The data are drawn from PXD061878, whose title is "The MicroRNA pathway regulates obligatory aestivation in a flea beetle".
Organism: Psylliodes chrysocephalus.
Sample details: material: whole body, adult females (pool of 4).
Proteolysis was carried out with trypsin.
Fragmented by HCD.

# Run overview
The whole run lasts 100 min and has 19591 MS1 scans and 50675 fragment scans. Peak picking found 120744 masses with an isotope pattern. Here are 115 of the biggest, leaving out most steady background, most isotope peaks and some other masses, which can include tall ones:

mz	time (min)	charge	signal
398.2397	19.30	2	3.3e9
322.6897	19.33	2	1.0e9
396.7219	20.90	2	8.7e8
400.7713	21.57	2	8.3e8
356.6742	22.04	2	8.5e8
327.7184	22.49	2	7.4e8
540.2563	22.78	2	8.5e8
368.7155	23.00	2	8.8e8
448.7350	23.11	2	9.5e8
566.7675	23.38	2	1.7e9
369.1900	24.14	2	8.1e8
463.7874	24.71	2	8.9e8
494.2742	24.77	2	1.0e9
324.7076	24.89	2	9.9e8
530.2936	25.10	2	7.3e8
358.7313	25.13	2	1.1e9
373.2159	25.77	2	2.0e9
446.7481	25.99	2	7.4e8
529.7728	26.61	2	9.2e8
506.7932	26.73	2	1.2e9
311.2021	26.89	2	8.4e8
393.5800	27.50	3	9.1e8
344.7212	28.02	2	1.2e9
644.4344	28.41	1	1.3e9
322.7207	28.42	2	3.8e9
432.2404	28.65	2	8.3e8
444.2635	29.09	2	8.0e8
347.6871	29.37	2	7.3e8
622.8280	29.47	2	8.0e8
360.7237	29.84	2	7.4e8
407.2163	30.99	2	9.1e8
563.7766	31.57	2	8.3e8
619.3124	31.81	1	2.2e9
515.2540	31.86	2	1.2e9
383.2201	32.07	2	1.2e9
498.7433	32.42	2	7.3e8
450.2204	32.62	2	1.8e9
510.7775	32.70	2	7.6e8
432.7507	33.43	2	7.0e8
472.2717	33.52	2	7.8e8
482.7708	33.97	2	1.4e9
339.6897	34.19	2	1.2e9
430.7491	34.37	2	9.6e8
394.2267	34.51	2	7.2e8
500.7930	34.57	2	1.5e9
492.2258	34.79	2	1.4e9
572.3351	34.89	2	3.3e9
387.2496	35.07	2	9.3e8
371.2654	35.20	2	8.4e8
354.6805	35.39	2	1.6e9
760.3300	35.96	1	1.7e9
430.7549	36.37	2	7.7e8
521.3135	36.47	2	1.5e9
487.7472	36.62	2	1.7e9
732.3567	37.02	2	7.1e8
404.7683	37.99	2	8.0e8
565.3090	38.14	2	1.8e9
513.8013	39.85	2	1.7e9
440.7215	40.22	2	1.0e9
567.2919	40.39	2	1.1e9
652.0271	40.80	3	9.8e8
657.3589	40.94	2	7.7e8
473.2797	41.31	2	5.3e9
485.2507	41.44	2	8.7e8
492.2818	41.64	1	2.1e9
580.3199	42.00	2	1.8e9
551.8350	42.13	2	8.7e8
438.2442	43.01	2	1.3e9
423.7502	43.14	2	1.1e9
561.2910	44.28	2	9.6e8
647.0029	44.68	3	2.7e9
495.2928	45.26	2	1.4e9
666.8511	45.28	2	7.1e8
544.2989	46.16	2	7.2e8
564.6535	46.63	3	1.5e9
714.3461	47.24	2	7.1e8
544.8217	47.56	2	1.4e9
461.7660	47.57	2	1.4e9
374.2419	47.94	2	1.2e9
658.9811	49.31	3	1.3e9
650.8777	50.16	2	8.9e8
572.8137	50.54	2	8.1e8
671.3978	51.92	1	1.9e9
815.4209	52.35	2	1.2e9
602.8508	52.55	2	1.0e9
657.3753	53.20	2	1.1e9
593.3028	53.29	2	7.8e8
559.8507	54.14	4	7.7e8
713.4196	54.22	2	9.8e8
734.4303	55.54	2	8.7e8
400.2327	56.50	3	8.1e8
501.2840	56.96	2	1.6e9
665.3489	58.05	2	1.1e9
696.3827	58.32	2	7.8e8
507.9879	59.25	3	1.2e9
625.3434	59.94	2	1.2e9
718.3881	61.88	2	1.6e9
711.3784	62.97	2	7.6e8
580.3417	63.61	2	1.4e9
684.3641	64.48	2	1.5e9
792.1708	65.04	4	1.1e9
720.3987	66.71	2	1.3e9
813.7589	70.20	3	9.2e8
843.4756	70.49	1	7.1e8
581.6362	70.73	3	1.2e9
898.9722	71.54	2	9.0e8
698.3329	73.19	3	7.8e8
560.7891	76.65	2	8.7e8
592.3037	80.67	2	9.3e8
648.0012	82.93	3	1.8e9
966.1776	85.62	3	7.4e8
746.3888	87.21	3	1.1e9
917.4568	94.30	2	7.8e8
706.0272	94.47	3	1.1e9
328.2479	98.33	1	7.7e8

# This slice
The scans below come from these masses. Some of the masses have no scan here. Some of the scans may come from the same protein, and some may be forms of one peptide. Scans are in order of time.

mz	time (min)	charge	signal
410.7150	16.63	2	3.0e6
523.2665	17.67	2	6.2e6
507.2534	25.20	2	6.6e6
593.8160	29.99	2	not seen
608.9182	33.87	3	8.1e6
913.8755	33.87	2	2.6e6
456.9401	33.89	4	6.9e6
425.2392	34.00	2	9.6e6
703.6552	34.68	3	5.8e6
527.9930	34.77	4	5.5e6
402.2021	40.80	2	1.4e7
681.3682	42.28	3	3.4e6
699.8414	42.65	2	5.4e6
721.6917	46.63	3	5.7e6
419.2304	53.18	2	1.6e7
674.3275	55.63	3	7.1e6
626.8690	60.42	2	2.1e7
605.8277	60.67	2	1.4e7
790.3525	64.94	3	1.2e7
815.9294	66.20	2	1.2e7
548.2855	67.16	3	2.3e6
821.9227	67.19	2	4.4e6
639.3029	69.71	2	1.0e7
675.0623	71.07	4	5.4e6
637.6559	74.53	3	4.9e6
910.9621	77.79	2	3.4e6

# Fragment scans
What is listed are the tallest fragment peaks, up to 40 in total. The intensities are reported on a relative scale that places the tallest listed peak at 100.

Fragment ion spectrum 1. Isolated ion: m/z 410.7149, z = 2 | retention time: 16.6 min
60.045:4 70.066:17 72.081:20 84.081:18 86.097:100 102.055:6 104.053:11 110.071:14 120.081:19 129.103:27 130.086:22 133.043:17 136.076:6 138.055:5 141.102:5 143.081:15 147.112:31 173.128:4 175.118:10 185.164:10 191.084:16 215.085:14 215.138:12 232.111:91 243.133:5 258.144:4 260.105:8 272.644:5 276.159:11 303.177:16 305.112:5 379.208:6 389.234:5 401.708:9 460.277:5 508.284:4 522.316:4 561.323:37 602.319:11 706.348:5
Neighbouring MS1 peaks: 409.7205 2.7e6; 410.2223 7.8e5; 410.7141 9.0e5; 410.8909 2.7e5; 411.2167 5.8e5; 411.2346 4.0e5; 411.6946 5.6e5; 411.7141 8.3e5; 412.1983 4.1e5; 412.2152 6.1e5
Hits:
1) C(cam)VTALEK (high, 99%)
Source protein: LIM zinc-binding domain-containing protein (PSYICH_LOCUS10856, A0A9P0GD05)
Peak annotations:
60.045 4 ?
70.066 17 ?
72.081 20 V immonium
84.081 18 K-NH3 immonium
86.097 100 L/I immonium
102.055 6 E immonium
104.053 11 ?
110.071 14 ?
120.081 19 ?
129.103 27 y1-H2O
130.086 22 y1-NH3
133.043 17 a1
136.076 6 ?
138.055 5 ?
141.102 5 ?
143.081 15 ?
147.112 31 y1
173.128 4 ?
175.118 10 ?
185.164 10 ?
191.084 16 ?
215.085 14 ?
215.138 12 int LE-CO
232.111 91 a2
243.133 5 int LE
258.144 4 y2-H2O
260.105 8 b2
272.644 5 ?
276.159 11 y2
303.177 16 ?
305.112 5 ?
379.208 6 ?
389.234 5 y3
401.708 9 prec-H2O 2+
460.277 5 y4
508.284 4 ?
522.316 4 ?
561.323 37 y5
602.319 11 ?
706.348 5 ?

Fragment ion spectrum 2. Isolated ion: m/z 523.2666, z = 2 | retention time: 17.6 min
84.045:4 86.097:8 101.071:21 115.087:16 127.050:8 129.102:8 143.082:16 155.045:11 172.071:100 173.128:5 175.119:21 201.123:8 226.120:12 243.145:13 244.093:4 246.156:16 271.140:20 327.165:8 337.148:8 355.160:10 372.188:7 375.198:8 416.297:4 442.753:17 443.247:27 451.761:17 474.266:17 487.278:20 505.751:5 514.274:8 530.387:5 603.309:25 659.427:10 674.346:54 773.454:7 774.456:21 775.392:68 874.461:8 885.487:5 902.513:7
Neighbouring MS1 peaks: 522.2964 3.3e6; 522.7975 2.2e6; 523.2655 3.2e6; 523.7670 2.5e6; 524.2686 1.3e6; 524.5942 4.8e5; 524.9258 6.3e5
Hits: unknown

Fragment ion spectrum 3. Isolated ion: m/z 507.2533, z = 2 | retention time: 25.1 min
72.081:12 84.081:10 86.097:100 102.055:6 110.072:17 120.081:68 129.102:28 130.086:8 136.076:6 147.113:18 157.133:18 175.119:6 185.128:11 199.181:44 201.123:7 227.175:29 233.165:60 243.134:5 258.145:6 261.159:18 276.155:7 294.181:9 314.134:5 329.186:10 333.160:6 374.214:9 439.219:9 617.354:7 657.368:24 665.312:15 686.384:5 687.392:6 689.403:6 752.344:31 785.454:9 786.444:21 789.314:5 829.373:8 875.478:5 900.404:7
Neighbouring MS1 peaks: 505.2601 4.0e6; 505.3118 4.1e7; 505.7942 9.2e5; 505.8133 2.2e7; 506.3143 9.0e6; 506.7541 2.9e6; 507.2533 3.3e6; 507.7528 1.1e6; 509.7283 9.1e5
Hits:
1) FLSPEYEK with an M+1 precursor (high, 99%)
Source protein: 15-hydroxyprostaglandin dehydrogenase [NAD(+)]-like (PSYICH_LOCUS15157, A0A9P0GGX6)
Peak annotations:
72.081 12 ?
84.081 10 K-NH3 immonium
86.097 100 L/I immonium
102.055 6 E immonium
110.072 17 ?
120.081 68 F immonium
129.102 28 y1-H2O
130.086 8 y1-NH3
136.076 6 Y immonium
147.113 18 y1
157.133 18 ?
175.119 6 ?
185.128 11 ?
199.181 44 ?
201.123 7 int LS
227.175 29 ?
233.165 60 a2
243.134 5 ?
258.145 6 y2-H2O
261.159 18 b2
276.155 7 y2
294.181 9 ?
314.134 5 int SPE
329.186 10 ?
333.160 6 y5 2+
374.214 9 ?
439.219 9 y3
617.354 7 ?
657.368 24 ?
665.312 15 y5
686.384 5 ?
687.392 6 ?
689.403 6 ?
752.344 31 y6
785.454 9 ?
786.444 21 ?
789.314 5 ?
829.373 8 ?
875.478 5 ?
900.404 7 ?

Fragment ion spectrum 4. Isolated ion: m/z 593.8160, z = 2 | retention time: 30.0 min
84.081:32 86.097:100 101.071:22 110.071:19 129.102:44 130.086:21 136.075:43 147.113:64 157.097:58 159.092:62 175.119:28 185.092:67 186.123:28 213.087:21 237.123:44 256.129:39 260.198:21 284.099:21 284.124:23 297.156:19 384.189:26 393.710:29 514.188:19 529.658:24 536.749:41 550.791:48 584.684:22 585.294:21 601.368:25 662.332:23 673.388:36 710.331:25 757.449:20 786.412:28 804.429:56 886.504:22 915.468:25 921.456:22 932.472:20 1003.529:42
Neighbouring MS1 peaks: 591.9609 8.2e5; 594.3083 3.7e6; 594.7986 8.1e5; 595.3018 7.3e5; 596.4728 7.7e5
Hits:
1) WNEGVIQNVK (fairly high, 90%)
Source protein: Prostaglandin reductase 1 (PSYICH_LOCUS10898, A0A9P0D6N1)
Peak annotations:
84.081 32 K-NH3 immonium
86.097 100 L/I immonium
101.071 22 Q immonium
110.071 19 ?
129.102 44 y1-H2O
130.086 21 y1-NH3
136.075 43 ?
147.113 64 y1
157.097 58 ?
159.092 62 W immonium
175.119 28 ?
185.092 67 ?
186.123 28 ?
213.087 21 ?
237.123 44 ?
256.129 39 ?
260.198 21 ?
284.099 21 b2-NH3
284.124 23 ?
297.156 19 ?
384.189 26 ?
393.710 29 ?
514.188 19 ?
529.658 24 ?
536.749 41 ?
550.791 48 ?
584.684 22 ?
585.294 21 prec-NH3 2+
601.368 25 y5
662.332 23 ?
673.388 36 ?
710.331 25 ?
757.449 20 y7
786.412 28 ?
804.429 56 ?
886.504 22 y8
915.468 25 ?
921.456 22 ?
932.472 20 ?
1003.529 42 ?

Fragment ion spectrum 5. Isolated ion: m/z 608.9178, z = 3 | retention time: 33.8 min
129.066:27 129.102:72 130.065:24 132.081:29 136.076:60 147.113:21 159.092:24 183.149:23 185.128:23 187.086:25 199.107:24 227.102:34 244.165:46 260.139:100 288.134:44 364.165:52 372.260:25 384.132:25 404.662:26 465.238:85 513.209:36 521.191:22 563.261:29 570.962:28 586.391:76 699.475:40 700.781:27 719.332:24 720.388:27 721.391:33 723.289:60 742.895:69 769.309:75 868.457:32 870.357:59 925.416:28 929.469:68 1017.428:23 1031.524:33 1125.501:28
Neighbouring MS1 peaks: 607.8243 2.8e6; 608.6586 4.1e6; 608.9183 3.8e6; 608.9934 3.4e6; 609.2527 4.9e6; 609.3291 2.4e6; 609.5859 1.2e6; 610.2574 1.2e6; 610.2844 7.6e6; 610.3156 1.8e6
Hits:
1) TWHMDHFFC(cam)AQC(cam)GK (high, 99%)
Source protein: LIM zinc-binding domain-containing protein (PSYICH_LOCUS10856, A0A9P0GD05)
Peak annotations:
129.066 27 ?
129.102 72 y1-H2O
130.065 24 ?
132.081 29 ?
136.076 60 ?
147.113 21 y1
159.092 24 W immonium
183.149 23 ?
185.128 23 ?
187.086 25 ?
199.107 24 ?
227.102 34 ?
244.165 46 ?
260.139 100 a2
288.134 44 b2
364.165 52 y3
372.260 25 ?
384.132 25 int HMD
404.662 26 b6 2+
465.238 85 ?
513.209 36 y12 3+
521.191 22 int HMDH
563.261 29 y5
570.962 28 ?
586.391 76 ?
699.475 40 ?
700.781 27 y11 2+
719.332 24 ?
720.388 27 ?
721.391 33 ?
723.289 60 y6
742.895 69 ?
769.309 75 y12 2+
868.457 32 ?
870.357 59 y7
925.416 28 ?
929.469 68 ?
1017.428 23 y8
1031.524 33 ?
1125.501 28 ?

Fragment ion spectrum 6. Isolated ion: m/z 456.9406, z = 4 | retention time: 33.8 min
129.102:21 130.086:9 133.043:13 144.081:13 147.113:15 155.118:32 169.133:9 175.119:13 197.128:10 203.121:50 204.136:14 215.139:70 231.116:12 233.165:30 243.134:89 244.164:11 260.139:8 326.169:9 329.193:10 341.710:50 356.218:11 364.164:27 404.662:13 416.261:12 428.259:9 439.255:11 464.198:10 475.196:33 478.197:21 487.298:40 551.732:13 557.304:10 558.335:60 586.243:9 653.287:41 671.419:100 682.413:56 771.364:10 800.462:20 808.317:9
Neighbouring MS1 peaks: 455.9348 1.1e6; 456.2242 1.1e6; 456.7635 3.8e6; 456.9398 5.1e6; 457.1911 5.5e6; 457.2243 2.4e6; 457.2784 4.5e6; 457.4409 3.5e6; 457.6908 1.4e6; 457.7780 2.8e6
Same neutral mass as scan 5, in a different charge state and at about the same time. The peaks in common include scan 5's b6 2+, y1 and y3.
Hits:
1) TWHMDHFFC(cam)AQC(cam)GK (fairly high, 90%)
Source protein: LIM zinc-binding domain-containing protein (PSYICH_LOCUS10856, A0A9P0GD05)
Peak annotations:
129.102 21 y1-H2O
130.086 9 y1-NH3
133.043 13 C(cam) immonium
144.081 13 ?
147.113 15 y1
155.118 32 ?
169.133 9 ?
175.119 13 ?
197.128 10 ?
203.121 50 ?
204.136 14 y2
215.139 70 ?
231.116 12 ?
233.165 30 ?
243.134 89 ?
244.164 11 ?
260.139 8 a2
326.169 9 ?
329.193 10 ?
341.710 50 ?
356.218 11 ?
364.164 27 y3
404.662 13 b6 2+
416.261 12 ?
428.259 9 ?
439.255 11 ?
464.198 10 ?
475.196 33 y4-NH3
478.197 21 b7 2+
487.298 40 ?
551.732 13 b8 2+
557.304 10 ?
558.335 60 ?
586.243 9 ?
653.287 41 ?
671.419 100 ?
682.413 56 ?
771.364 10 ?
800.462 20 ?
808.317 9 b6

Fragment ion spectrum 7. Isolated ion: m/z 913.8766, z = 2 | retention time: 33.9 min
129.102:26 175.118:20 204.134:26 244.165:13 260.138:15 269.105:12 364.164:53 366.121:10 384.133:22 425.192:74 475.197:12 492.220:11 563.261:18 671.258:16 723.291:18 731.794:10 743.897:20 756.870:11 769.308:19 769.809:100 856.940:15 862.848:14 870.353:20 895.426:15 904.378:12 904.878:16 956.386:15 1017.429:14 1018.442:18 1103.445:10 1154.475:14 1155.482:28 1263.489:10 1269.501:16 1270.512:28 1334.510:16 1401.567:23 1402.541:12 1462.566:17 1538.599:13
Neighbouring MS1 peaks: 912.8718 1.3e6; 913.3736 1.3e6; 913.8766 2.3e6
Hits:
1) TWHMDHFFC(cam)AQC(cam)GK with an M+2 precursor (high, 99%)
Source protein: LIM zinc-binding domain-containing protein (PSYICH_LOCUS10856, A0A9P0GD05)
Peak annotations:
129.102 26 y1-H2O
175.118 20 ?
204.134 26 y2
244.165 13 ?
260.138 15 a2
269.105 12 int HM
364.164 53 y3
366.121 10 ?
384.133 22 int HMD
425.192 74 b3
475.197 12 y4-NH3
492.220 11 y4
563.261 18 y5
671.258 16 b5
723.291 18 y6
731.794 10 ?
743.897 20 ?
756.870 11 ?
769.308 19 y12 2+
769.809 100 y12 2+ 13C
856.940 15 ?
862.848 14 ?
870.353 20 y7
895.426 15 ?
904.378 12 ?
904.878 16 ?
956.386 15 ?
1017.429 14 y8
1018.442 18 y8 13C
1103.445 10 ?
1154.475 14 y9
1155.482 28 y9 13C
1263.489 10 ?
1269.501 16 y10
1270.512 28 y10 13C
1334.510 16 ?
1401.567 23 ?
1402.541 12 ?
1462.566 17 ?
1538.599 13 ?

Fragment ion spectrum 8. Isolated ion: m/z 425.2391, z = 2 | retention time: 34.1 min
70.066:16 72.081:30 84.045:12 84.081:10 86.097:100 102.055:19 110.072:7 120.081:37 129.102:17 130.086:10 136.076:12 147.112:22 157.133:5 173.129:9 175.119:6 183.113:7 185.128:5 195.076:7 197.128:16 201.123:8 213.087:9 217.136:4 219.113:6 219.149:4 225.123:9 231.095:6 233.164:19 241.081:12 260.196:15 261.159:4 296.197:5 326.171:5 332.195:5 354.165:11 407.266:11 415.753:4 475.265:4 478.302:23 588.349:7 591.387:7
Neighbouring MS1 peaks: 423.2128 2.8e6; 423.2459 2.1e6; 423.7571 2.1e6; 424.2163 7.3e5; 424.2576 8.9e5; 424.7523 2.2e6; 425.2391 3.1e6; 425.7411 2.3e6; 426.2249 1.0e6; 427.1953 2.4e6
Hits:
1) EEIAFIK (fairly high, 95%)
Source protein: Beta-glucosidase (PSYICH_LOCUS7477, A0A9P0CQF7)
Peak annotations:
70.066 16 ?
72.081 30 ?
84.045 12 E-H2O immonium
84.081 10 K-NH3 immonium
86.097 100 L/I immonium
102.055 19 a1
110.072 7 ?
120.081 37 F immonium
129.102 17 y1-H2O
130.086 10 y1-NH3
136.076 12 ?
147.112 22 y1
157.133 5 int IA-CO
173.129 9 ?
175.119 6 ?
183.113 7 ?
185.128 5 int IA
195.076 7 ?
197.128 16 ?
201.123 8 ?
213.087 9 ?
217.136 4 ?
219.113 6 int AF
219.149 4 ?
225.123 9 ?
231.095 6 a2
233.164 19 int FI-CO
241.081 12 b2-H2O
260.196 15 y2
261.159 4 int FI
296.197 5 y5 2+
326.171 5 ?
332.195 5 int IAF
354.165 11 b3-H2O
407.266 11 y3
415.753 4 ?
475.265 4 ?
478.302 23 y4
588.349 7 ?
591.387 7 y5

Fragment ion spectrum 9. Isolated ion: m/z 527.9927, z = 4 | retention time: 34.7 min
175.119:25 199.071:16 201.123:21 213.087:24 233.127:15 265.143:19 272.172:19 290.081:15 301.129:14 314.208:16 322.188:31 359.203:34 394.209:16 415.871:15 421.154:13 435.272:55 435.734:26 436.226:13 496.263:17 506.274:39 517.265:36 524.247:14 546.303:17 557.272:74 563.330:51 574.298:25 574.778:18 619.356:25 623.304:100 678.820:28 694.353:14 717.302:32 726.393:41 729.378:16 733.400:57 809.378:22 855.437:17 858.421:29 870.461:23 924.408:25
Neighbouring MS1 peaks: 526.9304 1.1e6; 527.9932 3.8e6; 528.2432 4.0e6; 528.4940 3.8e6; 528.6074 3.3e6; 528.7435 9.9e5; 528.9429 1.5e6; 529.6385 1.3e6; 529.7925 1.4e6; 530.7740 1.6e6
Hits:
1) EGKPYC(cam)EPDYHNLFSPR (high, 99%)
Source protein: LIM zinc-binding domain-containing protein (PSYICH_LOCUS10856, A0A9P0GD05)
Peak annotations:
175.119 25 y1
199.071 16 ?
201.123 21 ?
213.087 24 int PD
233.127 15 ?
265.143 19 ?
272.172 19 y2
290.081 15 int C(cam)E
301.129 14 int YH
314.208 16 ?
322.188 31 ?
359.203 34 y3
394.209 16 b4-H2O
415.871 15 y10 3+
421.154 13 int PYC(cam)
435.272 55 ?
435.734 26 y7 2+
436.226 13 ?
496.263 17 ?
506.274 39 y4
517.265 36 y8 2+
524.247 14 ?
546.303 17 ?
557.272 74 b5-H2O
563.330 51 ?
574.298 25 ?
574.778 18 y9 2+
619.356 25 y5
623.304 100 y10 2+
678.820 28 y11-H2O 2+
694.353 14 ?
717.302 32 b6-H2O
726.393 41 ?
729.378 16 ?
733.400 57 y6
809.378 22 ?
855.437 17 ?
858.421 29 ?
870.461 23 y7
924.408 25 ?
Probably mixed in: VKVEDSAEYQIFR [z=3] - y2 322.188, y3 435.272, y4 563.330, y5 726.393, b7 729.378, y6 855.437, b8 858.421

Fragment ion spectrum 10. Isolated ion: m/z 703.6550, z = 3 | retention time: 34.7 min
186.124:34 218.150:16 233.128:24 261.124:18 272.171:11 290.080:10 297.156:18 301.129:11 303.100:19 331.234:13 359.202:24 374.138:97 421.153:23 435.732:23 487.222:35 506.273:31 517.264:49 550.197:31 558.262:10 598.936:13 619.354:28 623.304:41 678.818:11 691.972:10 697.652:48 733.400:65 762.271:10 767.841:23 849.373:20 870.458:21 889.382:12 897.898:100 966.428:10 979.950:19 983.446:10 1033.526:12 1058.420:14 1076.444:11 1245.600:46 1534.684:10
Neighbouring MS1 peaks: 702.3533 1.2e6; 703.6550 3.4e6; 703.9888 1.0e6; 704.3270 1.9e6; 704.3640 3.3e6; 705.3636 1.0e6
Same neutral mass as scan 9, at another charge and at about the same time. Shared peaks include scan 9's y3, y4, y5, y6, y7, y7 2+, y8 2+ and y10 2+.
Hits:
1) EGKPYC(cam)EPDYHNLFSPR (high, 99%)
Source protein: LIM zinc-binding domain-containing protein (PSYICH_LOCUS10856, A0A9P0GD05)
Peak annotations:
186.124 34 int GK
218.150 16 ?
233.128 24 int PY-CO
261.124 18 int PY
272.171 11 y2
290.080 10 int C(cam)E
297.156 18 b3-H2O
301.129 11 int YH
303.100 19 ?
331.234 13 ?
359.202 24 y3
374.138 97 ?
421.153 23 int PYC(cam)
435.732 23 y7 2+
487.222 35 ?
506.273 31 y4
517.264 49 y8 2+
550.197 31 int PYC(cam)E
558.262 10 b5-NH3
598.936 13 y14 3+
619.354 28 y5
623.304 41 y10 2+
678.818 11 y11-H2O 2+
691.972 10 ?
697.652 48 prec-H2O 3+
733.400 65 y6
762.271 10 int PYC(cam)EPD
767.841 23 y12 2+
849.373 20 y13 2+
870.458 21 y7
889.382 12 y14-NH3 2+
897.898 100 y14 2+
966.428 10 ?
979.950 19 ?
983.446 10 ?
1033.526 12 y8
1058.420 14 b9-H2O
1076.444 11 b9
1245.600 46 y10
1534.684 10 y12

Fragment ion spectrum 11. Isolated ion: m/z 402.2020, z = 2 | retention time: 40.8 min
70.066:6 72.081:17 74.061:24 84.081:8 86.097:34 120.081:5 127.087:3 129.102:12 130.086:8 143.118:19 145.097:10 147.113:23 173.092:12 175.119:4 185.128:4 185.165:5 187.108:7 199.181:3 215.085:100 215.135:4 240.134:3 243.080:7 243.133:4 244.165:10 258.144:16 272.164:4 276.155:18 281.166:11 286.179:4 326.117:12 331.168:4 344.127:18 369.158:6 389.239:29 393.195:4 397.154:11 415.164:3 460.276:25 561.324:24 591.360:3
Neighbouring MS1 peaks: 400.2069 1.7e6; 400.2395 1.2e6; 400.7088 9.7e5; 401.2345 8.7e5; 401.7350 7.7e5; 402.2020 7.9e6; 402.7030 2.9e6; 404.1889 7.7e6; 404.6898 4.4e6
Relative to scan 1, the neutral mass is about 17.03 Da lighter. Shared peaks include that scan's y1, y2, y3, y4 and y5. Moved by the same mass: scan 1's b2 to 243.080.
Hits:
1) C(pyrocam)VTALEK (medium, 75%)
2) anything else (very low, 25%)
Source protein: LIM zinc-binding domain-containing protein (PSYICH_LOCUS10856, A0A9P0GD05), if the peptide is right
Peak annotations:
70.066 6 ?
72.081 17 V immonium
74.061 24 T immonium
84.081 8 K-NH3 immonium
86.097 34 L/I immonium
120.081 5 ?
127.087 3 ?
129.102 12 y1-H2O
130.086 8 y1-NH3
143.118 19 ?
145.097 10 int TA-CO
147.113 23 y1
173.092 12 int TA
175.119 4 ?
185.128 4 int AL
185.165 5 ?
187.108 7 ?
199.181 3 ?
215.085 100 a2
215.135 4 ?
240.134 3 ?
243.080 7 b2
243.133 4 int LE
244.165 10 ?
258.144 16 y2-H2O
272.164 4 y5-H2O 2+
276.155 18 y2
281.166 11 y5 2+
286.179 4 ?
326.117 12 b3-H2O
331.168 4 ?
344.127 18 b3
369.158 6 ?
389.239 29 y3
393.195 4 prec-H2O 2+
397.154 11 b4-H2O
415.164 3 b4
460.276 25 y4
561.324 24 y5
591.360 3 ?

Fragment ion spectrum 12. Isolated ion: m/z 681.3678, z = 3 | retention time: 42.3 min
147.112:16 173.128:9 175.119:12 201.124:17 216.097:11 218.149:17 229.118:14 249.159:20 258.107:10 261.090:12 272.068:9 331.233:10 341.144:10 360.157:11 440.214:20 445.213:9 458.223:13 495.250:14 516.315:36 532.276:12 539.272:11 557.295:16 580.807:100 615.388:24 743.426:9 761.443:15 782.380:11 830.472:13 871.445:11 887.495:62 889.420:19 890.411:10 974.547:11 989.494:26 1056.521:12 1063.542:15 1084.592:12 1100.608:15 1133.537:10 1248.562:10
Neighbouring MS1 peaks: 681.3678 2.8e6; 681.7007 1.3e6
Hits:
1) AGETVVVSGAAGGVGSQVGQIAK (high, 99%)
Source protein: Prostaglandin reductase 1 (PSYICH_LOCUS10898, A0A9P0D6N1)
Peak annotations:
147.112 16 y1
173.128 9 ?
175.119 12 ?
201.124 17 y2-NH3
216.097 11 int SQ
218.149 17 y2
229.118 14 ?
249.159 20 ?
258.107 10 b3
261.090 12 ?
272.068 9 ?
331.233 10 y3
341.144 10 b4-H2O
360.157 11 ?
440.214 20 b5-H2O
445.213 9 ?
458.223 13 b5
495.250 14 ?
516.315 36 y5
532.276 12 ?
539.272 11 b6-H2O
557.295 16 b6
580.807 100 ?
615.388 24 y6
743.426 9 ?
761.443 15 ?
782.380 11 ?
830.472 13 y8
871.445 11 b10
887.495 62 y9
889.420 19 ?
890.411 10 ?
974.547 11 ?
989.494 26 ?
1056.521 12 b13
1063.542 15 ?
1084.592 12 ?
1100.608 15 y12
1133.537 10 ?
1248.562 10 ?

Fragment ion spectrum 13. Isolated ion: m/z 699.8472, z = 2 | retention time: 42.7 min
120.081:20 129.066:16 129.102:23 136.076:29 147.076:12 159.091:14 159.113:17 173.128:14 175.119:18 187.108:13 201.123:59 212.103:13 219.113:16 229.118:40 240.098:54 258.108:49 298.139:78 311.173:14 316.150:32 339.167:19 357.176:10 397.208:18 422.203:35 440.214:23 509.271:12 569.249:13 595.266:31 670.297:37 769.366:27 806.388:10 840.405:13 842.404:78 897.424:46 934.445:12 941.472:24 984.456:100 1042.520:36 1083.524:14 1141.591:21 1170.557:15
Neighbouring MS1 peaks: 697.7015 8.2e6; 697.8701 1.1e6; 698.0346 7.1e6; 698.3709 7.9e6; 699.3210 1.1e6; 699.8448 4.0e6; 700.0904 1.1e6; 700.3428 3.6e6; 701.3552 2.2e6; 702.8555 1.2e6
Hits:
1) EQVTVGFENTFK (fairly high, 90%)
Source protein: Prostaglandin reductase 1 (PSYICH_LOCUS10898, A0A9P0D6N1)
Peak annotations:
120.081 20 F immonium
129.066 16 ?
129.102 23 y1-H2O
136.076 29 ?
147.076 12 ?
159.091 14 ?
159.113 17 ?
173.128 14 ?
175.119 18 ?
187.108 13 ?
201.123 59 ?
212.103 13 ?
219.113 16 ?
229.118 40 ?
240.098 54 b2-H2O
258.108 49 b2
298.139 78 ?
311.173 14 ?
316.150 32 ?
339.167 19 b3-H2O
357.176 10 b3
397.208 18 ?
422.203 35 ?
440.214 23 b4-H2O
509.271 12 y4
569.249 13 ?
595.266 31 ?
670.297 37 ?
769.366 27 ?
806.388 10 ?
840.405 13 ?
842.404 78 y7
897.424 46 ?
934.445 12 ?
941.472 24 y8
984.456 100 ?
1042.520 36 y9
1083.524 14 ?
1141.591 21 y10
1170.557 15 ?
Probably mixed in: DLSVSGAVTAC(cam)YR [z=2] - y1 175.119, b2 229.118, b3 316.150, y4 569.249, y5 670.297, y6 769.366, y7 840.405, y8 897.424, y9 984.456, y10 1083.524, y11 1170.557

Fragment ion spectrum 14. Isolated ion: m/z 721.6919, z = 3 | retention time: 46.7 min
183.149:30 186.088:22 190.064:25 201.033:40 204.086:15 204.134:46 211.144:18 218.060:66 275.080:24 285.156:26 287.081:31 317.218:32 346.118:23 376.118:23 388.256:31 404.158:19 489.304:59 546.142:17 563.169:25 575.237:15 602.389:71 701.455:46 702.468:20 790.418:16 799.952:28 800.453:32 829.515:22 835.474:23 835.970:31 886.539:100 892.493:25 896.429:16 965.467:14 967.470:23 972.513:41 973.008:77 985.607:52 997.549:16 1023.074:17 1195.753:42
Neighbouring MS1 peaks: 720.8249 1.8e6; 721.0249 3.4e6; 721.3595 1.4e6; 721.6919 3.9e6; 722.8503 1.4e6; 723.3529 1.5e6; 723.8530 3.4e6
Hits:
1) GC(cam)C(cam)NAC(cam)DKPIVGQVITALGK with an M+2 precursor (high, 99%)
Source protein: LIM zinc-binding domain-containing protein (PSYICH_LOCUS10856, A0A9P0GD05)
Peak annotations:
183.149 30 int PI-CO
186.088 22 int NA
190.064 25 a2
201.033 40 ?
204.086 15 ?
204.134 46 y2
211.144 18 int PI
218.060 66 b2
275.080 24 int C(cam)N
285.156 26 int VGQ
287.081 31 ?
317.218 32 y3
346.118 23 int C(cam)NA
376.118 23 ?
388.256 31 y4
404.158 19 int C(cam)DK
489.304 59 y5
546.142 17 b5-NH3
563.169 25 b5
575.237 15 ?
602.389 71 y6
701.455 46 y7
702.468 20 ?
790.418 16 ?
799.952 28 y15 2+
800.453 32 y15 2+ 13C
829.515 22 y8
835.474 23 y16 2+
835.970 31 y16 2+ 13C
886.539 100 y9
892.493 25 y17 2+
896.429 16 ?
965.467 14 ?
967.470 23 ?
972.513 41 y18 2+
973.008 77 y18 2+ 13C
985.607 52 y10
997.549 16 ?
1023.074 17 ?
1195.753 42 y12

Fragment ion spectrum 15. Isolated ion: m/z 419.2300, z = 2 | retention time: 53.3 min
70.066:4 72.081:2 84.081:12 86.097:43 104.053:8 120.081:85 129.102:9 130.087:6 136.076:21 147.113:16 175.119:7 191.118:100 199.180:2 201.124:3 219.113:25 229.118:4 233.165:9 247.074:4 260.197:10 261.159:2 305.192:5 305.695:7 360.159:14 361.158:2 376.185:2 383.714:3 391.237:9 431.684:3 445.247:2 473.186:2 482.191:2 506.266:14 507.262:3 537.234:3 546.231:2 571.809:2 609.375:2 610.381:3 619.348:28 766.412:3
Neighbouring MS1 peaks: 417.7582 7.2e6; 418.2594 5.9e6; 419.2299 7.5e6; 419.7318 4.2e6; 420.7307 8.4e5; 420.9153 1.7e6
Hits:
1) AFLDMLK (high, 99%)
Source protein: Prostaglandin reductase 1 (PSYICH_LOCUS10898, A0A9P0D6N1)
Peak annotations:
70.066 4 ?
72.081 2 ?
84.081 12 K-NH3 immonium
86.097 43 L/I immonium
104.053 8 M immonium
120.081 85 F immonium
129.102 9 y1-H2O
130.087 6 y1-NH3
136.076 21 ?
147.113 16 y1
175.119 7 ?
191.118 100 a2
199.180 2 ?
201.124 3 int LD-CO
219.113 25 b2
229.118 4 int LD
233.165 9 int FL-CO
247.074 4 int DM
260.197 10 y2
261.159 2 int FL
305.192 5 ?
305.695 7 ?
360.159 14 int LDM
361.158 2 ?
376.185 2 int FLD
383.714 3 y6 2+
391.237 9 y3
431.684 3 ?
445.247 2 ?
473.186 2 ?
482.191 2 ?
506.266 14 y4
507.262 3 ?
537.234 3 ?
546.231 2 ?
571.809 2 ?
609.375 2 ?
610.381 3 ?
619.348 28 y5
766.412 3 y6

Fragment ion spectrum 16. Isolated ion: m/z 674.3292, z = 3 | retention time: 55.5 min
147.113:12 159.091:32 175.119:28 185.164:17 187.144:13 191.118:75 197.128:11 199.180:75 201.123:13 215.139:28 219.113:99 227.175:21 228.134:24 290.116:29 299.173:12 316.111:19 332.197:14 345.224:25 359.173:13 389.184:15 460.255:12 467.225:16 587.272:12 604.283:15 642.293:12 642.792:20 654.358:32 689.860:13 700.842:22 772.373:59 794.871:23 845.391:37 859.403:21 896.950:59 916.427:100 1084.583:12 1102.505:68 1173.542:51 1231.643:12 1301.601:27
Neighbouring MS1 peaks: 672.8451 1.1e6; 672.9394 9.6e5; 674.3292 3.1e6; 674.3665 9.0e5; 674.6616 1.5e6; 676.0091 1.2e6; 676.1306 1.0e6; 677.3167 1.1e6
Hits:
1) FAITGMVQAWGSPAHYER (high, 99%)
Source protein: 15-hydroxyprostaglandin dehydrogenase [NAD(+)]-like (PSYICH_LOCUS15157, A0A9P0GGX6)
Peak annotations:
147.113 12 ?
159.091 32 W immonium
175.119 28 y1
185.164 17 ?
187.144 13 int IT-CO
191.118 75 a2
197.128 11 int IT-H2O
199.180 75 ?
201.123 13 ?
215.139 28 int IT
219.113 99 b2
227.175 21 ?
228.134 24 int VQ
290.116 29 int TGM
299.173 12 int VQA
316.111 19 ?
332.197 14 b3
345.224 25 ?
359.173 13 int MVQ
389.184 15 int TGMV
460.255 12 ?
467.225 16 y3
587.272 12 y10 2+
604.283 15 y4
642.293 12 y11-H2O 2+
642.792 20 y11-NH3 2+
654.358 32 ?
689.860 13 ?
700.842 22 y12 2+
772.373 59 y6
794.871 23 y14 2+
845.391 37 y15 2+
859.403 21 y7
896.950 59 ?
916.427 100 y8
1084.583 12 ?
1102.505 68 y9
1173.542 51 y10
1231.643 12 ?
1301.601 27 y11

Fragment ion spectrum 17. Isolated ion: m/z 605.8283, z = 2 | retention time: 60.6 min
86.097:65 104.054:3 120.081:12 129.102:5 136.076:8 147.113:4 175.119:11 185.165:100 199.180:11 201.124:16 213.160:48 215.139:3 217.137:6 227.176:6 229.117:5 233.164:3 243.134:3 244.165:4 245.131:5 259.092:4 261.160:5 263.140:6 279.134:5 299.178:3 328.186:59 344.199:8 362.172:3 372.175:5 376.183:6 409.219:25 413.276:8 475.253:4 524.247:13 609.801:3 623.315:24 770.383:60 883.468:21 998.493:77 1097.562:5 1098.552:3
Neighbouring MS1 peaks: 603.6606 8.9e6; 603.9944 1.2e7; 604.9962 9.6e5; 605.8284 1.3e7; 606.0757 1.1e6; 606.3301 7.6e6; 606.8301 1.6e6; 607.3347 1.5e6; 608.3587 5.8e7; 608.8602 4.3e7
Hits:
1) LVDIFVDYAR (high, 99%)
Source protein: Beta-glucosidase (PSYICH_LOCUS7477, A0A9P0CQF7)
Peak annotations:
86.097 65 L/I immonium
104.054 3 ?
120.081 12 F immonium
129.102 5 ?
136.076 8 Y immonium
147.113 4 ?
175.119 11 y1
185.165 100 a2
199.180 11 ?
201.124 16 int DI-CO
213.160 48 b2
215.139 3 ?
217.137 6 ?
227.176 6 ?
229.117 5 int DI
233.164 3 int IF-CO
243.134 3 ?
244.165 4 ?
245.131 5 ?
259.092 4 ?
261.160 5 int IF
263.140 6 ?
279.134 5 ?
299.178 3 ?
328.186 59 b3
344.199 8 ?
362.172 3 int FVD
372.175 5 ?
376.183 6 ?
409.219 25 y3
413.276 8 ?
475.253 4 int VDIF
524.247 13 y4
609.801 3 ?
623.315 24 y5
770.383 60 y6
883.468 21 y7
998.493 77 y8
1097.562 5 y9
1098.552 3 ?

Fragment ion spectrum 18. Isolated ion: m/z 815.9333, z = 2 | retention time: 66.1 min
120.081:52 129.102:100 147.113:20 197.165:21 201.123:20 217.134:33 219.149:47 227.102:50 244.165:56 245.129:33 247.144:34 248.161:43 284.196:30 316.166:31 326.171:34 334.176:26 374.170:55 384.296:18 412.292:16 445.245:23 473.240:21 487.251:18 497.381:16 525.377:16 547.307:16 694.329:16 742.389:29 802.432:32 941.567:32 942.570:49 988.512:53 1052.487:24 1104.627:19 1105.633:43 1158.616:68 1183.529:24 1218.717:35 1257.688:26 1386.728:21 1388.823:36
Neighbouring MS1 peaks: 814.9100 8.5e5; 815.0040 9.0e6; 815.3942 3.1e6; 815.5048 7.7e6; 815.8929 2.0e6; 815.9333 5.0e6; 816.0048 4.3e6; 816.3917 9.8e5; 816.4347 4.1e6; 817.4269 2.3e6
Hits:
1) FPEVGLWTTINEPK (fairly high, 90%)
Source protein: Beta-glucosidase (PSYICH_LOCUS7477, A0A9P0CQF7)
Peak annotations:
120.081 52 F immonium
129.102 100 y1-H2O
147.113 20 y1
197.165 21 ?
201.123 20 ?
217.134 33 a2
219.149 47 ?
227.102 50 ?
244.165 56 y2
245.129 33 b2
247.144 34 ?
248.161 43 ?
284.196 30 ?
316.166 31 ?
326.171 34 int PEV
334.176 26 ?
374.170 55 b3
384.296 18 ?
412.292 16 ?
445.245 23 a4
473.240 21 b4
487.251 18 y4
497.381 16 ?
525.377 16 ?
547.307 16 ?
694.329 16 ?
742.389 29 y13 2+
802.432 32 y7
941.567 32 ?
942.570 49 ?
988.512 53 y8
1052.487 24 ?
1104.627 19 ?
1105.633 43 ?
1158.616 68 y10
1183.529 24 ?
1218.717 35 ?
1257.688 26 y11
1386.728 21 y12
1388.823 36 ?
Probably mixed in: KIGIIYPLAIALDTK [z=2] - y2 248.161, b4 412.292, b5 525.377, y5 547.307, y9 941.567, y10 1104.627

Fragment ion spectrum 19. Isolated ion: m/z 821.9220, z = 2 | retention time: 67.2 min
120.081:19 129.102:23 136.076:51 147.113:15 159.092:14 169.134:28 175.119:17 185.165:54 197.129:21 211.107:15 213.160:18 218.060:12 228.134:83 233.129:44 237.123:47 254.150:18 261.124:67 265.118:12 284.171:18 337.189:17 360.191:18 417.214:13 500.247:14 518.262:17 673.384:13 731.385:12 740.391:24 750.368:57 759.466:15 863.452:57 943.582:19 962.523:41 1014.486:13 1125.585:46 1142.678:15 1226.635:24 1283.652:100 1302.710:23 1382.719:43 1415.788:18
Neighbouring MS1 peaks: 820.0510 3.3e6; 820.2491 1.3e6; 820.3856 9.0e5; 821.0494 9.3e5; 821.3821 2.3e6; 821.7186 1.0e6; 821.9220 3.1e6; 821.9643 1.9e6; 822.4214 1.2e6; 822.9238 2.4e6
Hits:
1) YPVGTYVIGQFGWR (high, 99%)
Source protein: Prostaglandin reductase 1 (PSYICH_LOCUS10898, A0A9P0D6N1)
Peak annotations:
120.081 19 F immonium
129.102 23 ?
136.076 51 Y immonium
147.113 15 ?
159.092 14 W immonium
169.134 28 int PV-CO
175.119 17 y1
185.165 54 int VI-CO
197.129 21 int PV
211.107 15 ?
213.160 18 int VI
218.060 12 ?
228.134 83 ?
233.129 44 a2
237.123 47 int TY-CO
254.150 18 int PVG
261.124 67 b2
265.118 12 int TY
284.171 18 ?
337.189 17 ?
360.191 18 b3
417.214 13 b4
500.247 14 b5-H2O
518.262 17 b5
673.384 13 ?
731.385 12 y13-H2O 2+
740.391 24 y13 2+
750.368 57 y6
759.466 15 ?
863.452 57 y7
943.582 19 ?
962.523 41 y8
1014.486 13 ?
1125.585 46 y9
1142.678 15 ?
1226.635 24 y10
1283.652 100 y11
1302.710 23 ?
1382.719 43 y12
1415.788 18 ?

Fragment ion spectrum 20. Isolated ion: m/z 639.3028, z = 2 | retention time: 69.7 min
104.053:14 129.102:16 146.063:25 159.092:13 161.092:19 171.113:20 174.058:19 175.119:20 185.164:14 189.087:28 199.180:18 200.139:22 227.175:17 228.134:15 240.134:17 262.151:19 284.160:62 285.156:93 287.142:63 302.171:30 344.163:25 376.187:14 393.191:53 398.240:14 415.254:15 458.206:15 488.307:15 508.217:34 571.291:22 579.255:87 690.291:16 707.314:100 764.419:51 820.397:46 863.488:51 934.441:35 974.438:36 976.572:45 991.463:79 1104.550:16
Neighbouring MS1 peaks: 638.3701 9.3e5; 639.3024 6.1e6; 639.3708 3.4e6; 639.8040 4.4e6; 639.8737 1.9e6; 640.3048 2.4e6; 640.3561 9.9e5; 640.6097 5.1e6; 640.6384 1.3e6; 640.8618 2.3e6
Hits:
1) (ac)-MLGNLQADMSR (high, 99%)
Source protein: LIM zinc-binding domain-containing protein (PSYICH_LOCUS10856, A0A9P0GD05)
Peak annotations:
104.053 14 M immonium
129.102 16 ?
146.063 25 a1
159.092 13 ?
161.092 19 ?
171.113 20 int LG
174.058 19 b1
175.119 20 y1
185.164 14 ?
189.087 28 ?
199.180 18 ?
200.139 22 int NL-CO
227.175 17 ?
228.134 15 int NL
240.134 17 ?
262.151 19 y2
284.160 62 ?
285.156 93 int LGN
287.142 63 b2
302.171 30 ?
344.163 25 b3
376.187 14 ?
393.191 53 y3
398.240 14 int LGNL
415.254 15 ?
458.206 15 b4
488.307 15 ?
508.217 34 y4
571.291 22 b5
579.255 87 y5
690.291 16 y6-NH3
707.314 100 y6
764.419 51 ?
820.397 46 y7
863.488 51 ?
934.441 35 y8
974.438 36 y9-NH3
976.572 45 ?
991.463 79 y9
1104.550 16 y10
Probably mixed in: TSILVFEVLEK [z=2] - b2 189.087, b3 302.171, b4 415.254, y4 488.307, y6 764.419, y7 863.488, y8 976.572

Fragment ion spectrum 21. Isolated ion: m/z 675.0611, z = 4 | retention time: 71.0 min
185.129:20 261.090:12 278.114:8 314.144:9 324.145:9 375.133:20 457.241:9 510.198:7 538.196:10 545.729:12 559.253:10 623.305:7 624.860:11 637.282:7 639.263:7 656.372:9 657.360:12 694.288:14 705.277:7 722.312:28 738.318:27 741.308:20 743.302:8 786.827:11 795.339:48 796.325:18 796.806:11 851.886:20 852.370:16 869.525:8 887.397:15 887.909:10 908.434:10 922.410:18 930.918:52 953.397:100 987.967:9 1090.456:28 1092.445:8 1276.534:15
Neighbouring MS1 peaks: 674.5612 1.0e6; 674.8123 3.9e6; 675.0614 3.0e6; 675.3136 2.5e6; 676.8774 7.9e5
Hits:
1) AIMENYISALNAQWHPDC(cam)FVC(cam)R with an M+2 precursor (high, 99%)
Source protein: LIM zinc-binding domain-containing protein (PSYICH_LOCUS10856, A0A9P0GD05)
Peak annotations:
185.129 20 b2
261.090 12 int ME
278.114 8 int NY
314.144 9 int NAQ
324.145 9 int WH
375.133 20 int MEN
457.241 9 ?
510.198 7 ?
538.196 10 int MENY
545.729 12 y8 2+
559.253 10 b5
623.305 7 ?
624.860 11 ?
637.282 7 ?
639.263 7 ?
656.372 9 ?
657.360 12 ?
694.288 14 y10-NH3 2+
705.277 7 ?
722.312 28 b6
738.318 27 y11 2+
741.308 20 y5
743.302 8 ?
786.827 11 y12-NH3 2+
795.339 48 y12 2+
796.325 18 ?
796.806 11 ?
851.886 20 y13 2+
852.370 16 ?
869.525 8 ?
887.397 15 y14 2+
887.909 10 ?
908.434 10 ?
922.410 18 y15-NH3 2+
930.918 52 y15 2+
953.397 100 y7
987.967 9 ?
1090.456 28 y8
1092.445 8 ?
1276.534 15 y9

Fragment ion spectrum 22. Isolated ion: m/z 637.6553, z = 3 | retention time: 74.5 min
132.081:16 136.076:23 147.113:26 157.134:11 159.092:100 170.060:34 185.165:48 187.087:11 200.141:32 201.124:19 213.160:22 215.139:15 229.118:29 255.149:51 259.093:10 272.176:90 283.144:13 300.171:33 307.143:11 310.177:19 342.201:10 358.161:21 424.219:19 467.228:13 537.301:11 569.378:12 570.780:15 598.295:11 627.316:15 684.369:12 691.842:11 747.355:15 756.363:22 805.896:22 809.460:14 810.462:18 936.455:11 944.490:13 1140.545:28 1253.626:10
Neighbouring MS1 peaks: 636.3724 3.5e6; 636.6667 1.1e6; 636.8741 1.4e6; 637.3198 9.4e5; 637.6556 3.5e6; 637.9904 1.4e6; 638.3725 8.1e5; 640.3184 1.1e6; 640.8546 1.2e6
Hits:
1) WLVEELGFDHFINYK with an M+1 precursor (high, 99%)
Source protein: Prostaglandin reductase 1 (PSYICH_LOCUS10898, A0A9P0D6N1)
Peak annotations:
132.081 16 ?
136.076 23 Y immonium
147.113 26 y1
157.134 11 ?
159.092 100 W immonium
170.060 34 ?
185.165 48 int LV-CO
187.087 11 ?
200.141 32 ?
201.124 19 int VE-CO
213.160 22 int LV
215.139 15 ?
229.118 29 int VE
255.149 51 ?
259.093 10 int EE
272.176 90 a2
283.144 13 ?
300.171 33 b2
307.143 11 ?
310.177 19 y2
342.201 10 int LVE
358.161 21 int VEE
424.219 19 y3
467.228 13 ?
537.301 11 y4
569.378 12 ?
570.780 15 y9 2+
598.295 11 ?
627.316 15 y10 2+
684.369 12 y5
691.842 11 y11 2+
747.355 15 y12-H2O 2+
756.363 22 y12 2+
805.896 22 y13 2+
809.460 14 ?
810.462 18 ?
936.455 11 y7
944.490 13 ?
1140.545 28 y9
1253.626 10 y10

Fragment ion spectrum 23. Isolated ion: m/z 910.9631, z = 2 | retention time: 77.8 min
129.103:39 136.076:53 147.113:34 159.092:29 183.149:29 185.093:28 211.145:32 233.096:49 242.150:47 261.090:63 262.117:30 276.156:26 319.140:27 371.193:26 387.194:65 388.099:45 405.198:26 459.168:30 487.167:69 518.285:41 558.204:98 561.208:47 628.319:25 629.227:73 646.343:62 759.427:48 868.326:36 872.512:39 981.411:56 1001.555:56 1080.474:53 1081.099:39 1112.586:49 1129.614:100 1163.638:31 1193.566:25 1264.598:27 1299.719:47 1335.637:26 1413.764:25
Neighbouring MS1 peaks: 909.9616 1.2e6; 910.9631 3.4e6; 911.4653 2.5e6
Hits:
1) EMFNGIQELIQLEEK (high, 99%)
Source protein: arginine kinase (PSYICH_LOCUS9618, A0A9P0D2F0)
Peak annotations:
129.103 39 y1-H2O
136.076 53 ?
147.113 34 y1
159.092 29 ?
183.149 29 ?
185.093 28 ?
211.145 32 ?
233.096 49 a2
242.150 47 int IQ
261.090 63 b2
262.117 30 int FN
276.156 26 y2
319.140 27 int FNG
371.193 26 int IQE
387.194 65 ?
388.099 45 ?
405.198 26 y3
459.168 30 ?
487.167 69 ?
518.285 41 y4
558.204 98 ?
561.208 47 ?
628.319 25 ?
629.227 73 ?
646.343 62 y5
759.427 48 y6
868.326 36 ?
872.512 39 y7
981.411 56 ?
1001.555 56 y8
1080.474 53 ?
1081.099 39 ?
1112.586 49 y9-NH3
1129.614 100 y9
1163.638 31 ?
1193.566 25 ?
1264.598 27 ?
1299.719 47 y11
1335.637 26 ?
1413.764 25 y12

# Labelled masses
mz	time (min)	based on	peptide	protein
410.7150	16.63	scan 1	C(cam)VTALEK	LIM zinc-binding domain-containing protein (A0A9P0GD05)
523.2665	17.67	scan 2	unknown	-
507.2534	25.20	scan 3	FLSPEYEK with an M+1 precursor	15-hydroxyprostaglandin dehydrogenase [NAD(+)]-like (A0A9P0GGX6)
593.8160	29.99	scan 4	WNEGVIQNVK	Prostaglandin reductase 1 (A0A9P0D6N1)
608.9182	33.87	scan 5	TWHMDHFFC(cam)AQC(cam)GK	LIM zinc-binding domain-containing protein (A0A9P0GD05)
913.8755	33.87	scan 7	TWHMDHFFC(cam)AQC(cam)GK with an M+2 precursor	LIM zinc-binding domain-containing protein (A0A9P0GD05)
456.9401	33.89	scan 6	TWHMDHFFC(cam)AQC(cam)GK	LIM zinc-binding domain-containing protein (A0A9P0GD05)
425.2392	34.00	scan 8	EEIAFIK	Beta-glucosidase (A0A9P0CQF7)
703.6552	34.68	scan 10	EGKPYC(cam)EPDYHNLFSPR	LIM zinc-binding domain-containing protein (A0A9P0GD05)
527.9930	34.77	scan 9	EGKPYC(cam)EPDYHNLFSPR	LIM zinc-binding domain-containing protein (A0A9P0GD05)
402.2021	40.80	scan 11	C(pyrocam)VTALEK (uncertain)	LIM zinc-binding domain-containing protein (A0A9P0GD05), if the peptide is right
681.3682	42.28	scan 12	AGETVVVSGAAGGVGSQVGQIAK	Prostaglandin reductase 1 (A0A9P0D6N1)
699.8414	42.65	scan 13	EQVTVGFENTFK	Prostaglandin reductase 1 (A0A9P0D6N1)
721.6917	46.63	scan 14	GC(cam)C(cam)NAC(cam)DKPIVGQVITALGK with an M+2 precursor	LIM zinc-binding domain-containing protein (A0A9P0GD05)
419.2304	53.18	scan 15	AFLDMLK	Prostaglandin reductase 1 (A0A9P0D6N1)
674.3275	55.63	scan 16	FAITGMVQAWGSPAHYER	15-hydroxyprostaglandin dehydrogenase [NAD(+)]-like (A0A9P0GGX6)
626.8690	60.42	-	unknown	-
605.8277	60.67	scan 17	LVDIFVDYAR	Beta-glucosidase (A0A9P0CQF7)
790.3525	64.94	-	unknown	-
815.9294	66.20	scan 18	FPEVGLWTTINEPK	Beta-glucosidase (A0A9P0CQF7)
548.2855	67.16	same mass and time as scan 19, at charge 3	YPVGTYVIGQFGWR	Prostaglandin reductase 1 (A0A9P0D6N1)
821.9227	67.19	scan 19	YPVGTYVIGQFGWR	Prostaglandin reductase 1 (A0A9P0D6N1)
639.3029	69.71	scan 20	(ac)-MLGNLQADMSR	LIM zinc-binding domain-containing protein (A0A9P0GD05)
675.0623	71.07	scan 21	AIMENYISALNAQWHPDC(cam)FVC(cam)R with an M+2 precursor	LIM zinc-binding domain-containing protein (A0A9P0GD05)
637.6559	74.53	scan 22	WLVEELGFDHFINYK with an M+1 precursor	Prostaglandin reductase 1 (A0A9P0D6N1)
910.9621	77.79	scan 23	EMFNGIQELIQLEEK	arginine kinase (A0A9P0D2F0)

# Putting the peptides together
- Scans 1, 5, 6, 7, 9, 10, 14, 20 and 21: 6 peptides of LIM zinc-binding domain-containing protein (PSYICH_LOCUS10856, A0A9P0GD05). These scans cover residues 1-11, 20-39, 64-80, 92-112 and 146-167 of its 255 residues. Scan 11 may belong here too.
- Scans 3 and 16: 2 peptides of 15-hydroxyprostaglandin dehydrogenase [NAD(+)]-like (PSYICH_LOCUS15157, A0A9P0GGX6). These scans cover residues 160-177 and 201-208 of its 266 residues.
- Scans 4, 12, 13, 15, 19 and 22: 6 peptides of Prostaglandin reductase 1 (PSYICH_LOCUS10898, A0A9P0D6N1). These scans cover residues 79-92, 149-171, 189-203, 285-294 and 305-323 of its 334 residues.
- Scans 8, 17 and 18: 3 peptides of Beta-glucosidase (PSYICH_LOCUS7477, A0A9P0CQF7). These scans cover residues 161-170, 176-189 and 311-317 of its 496 residues.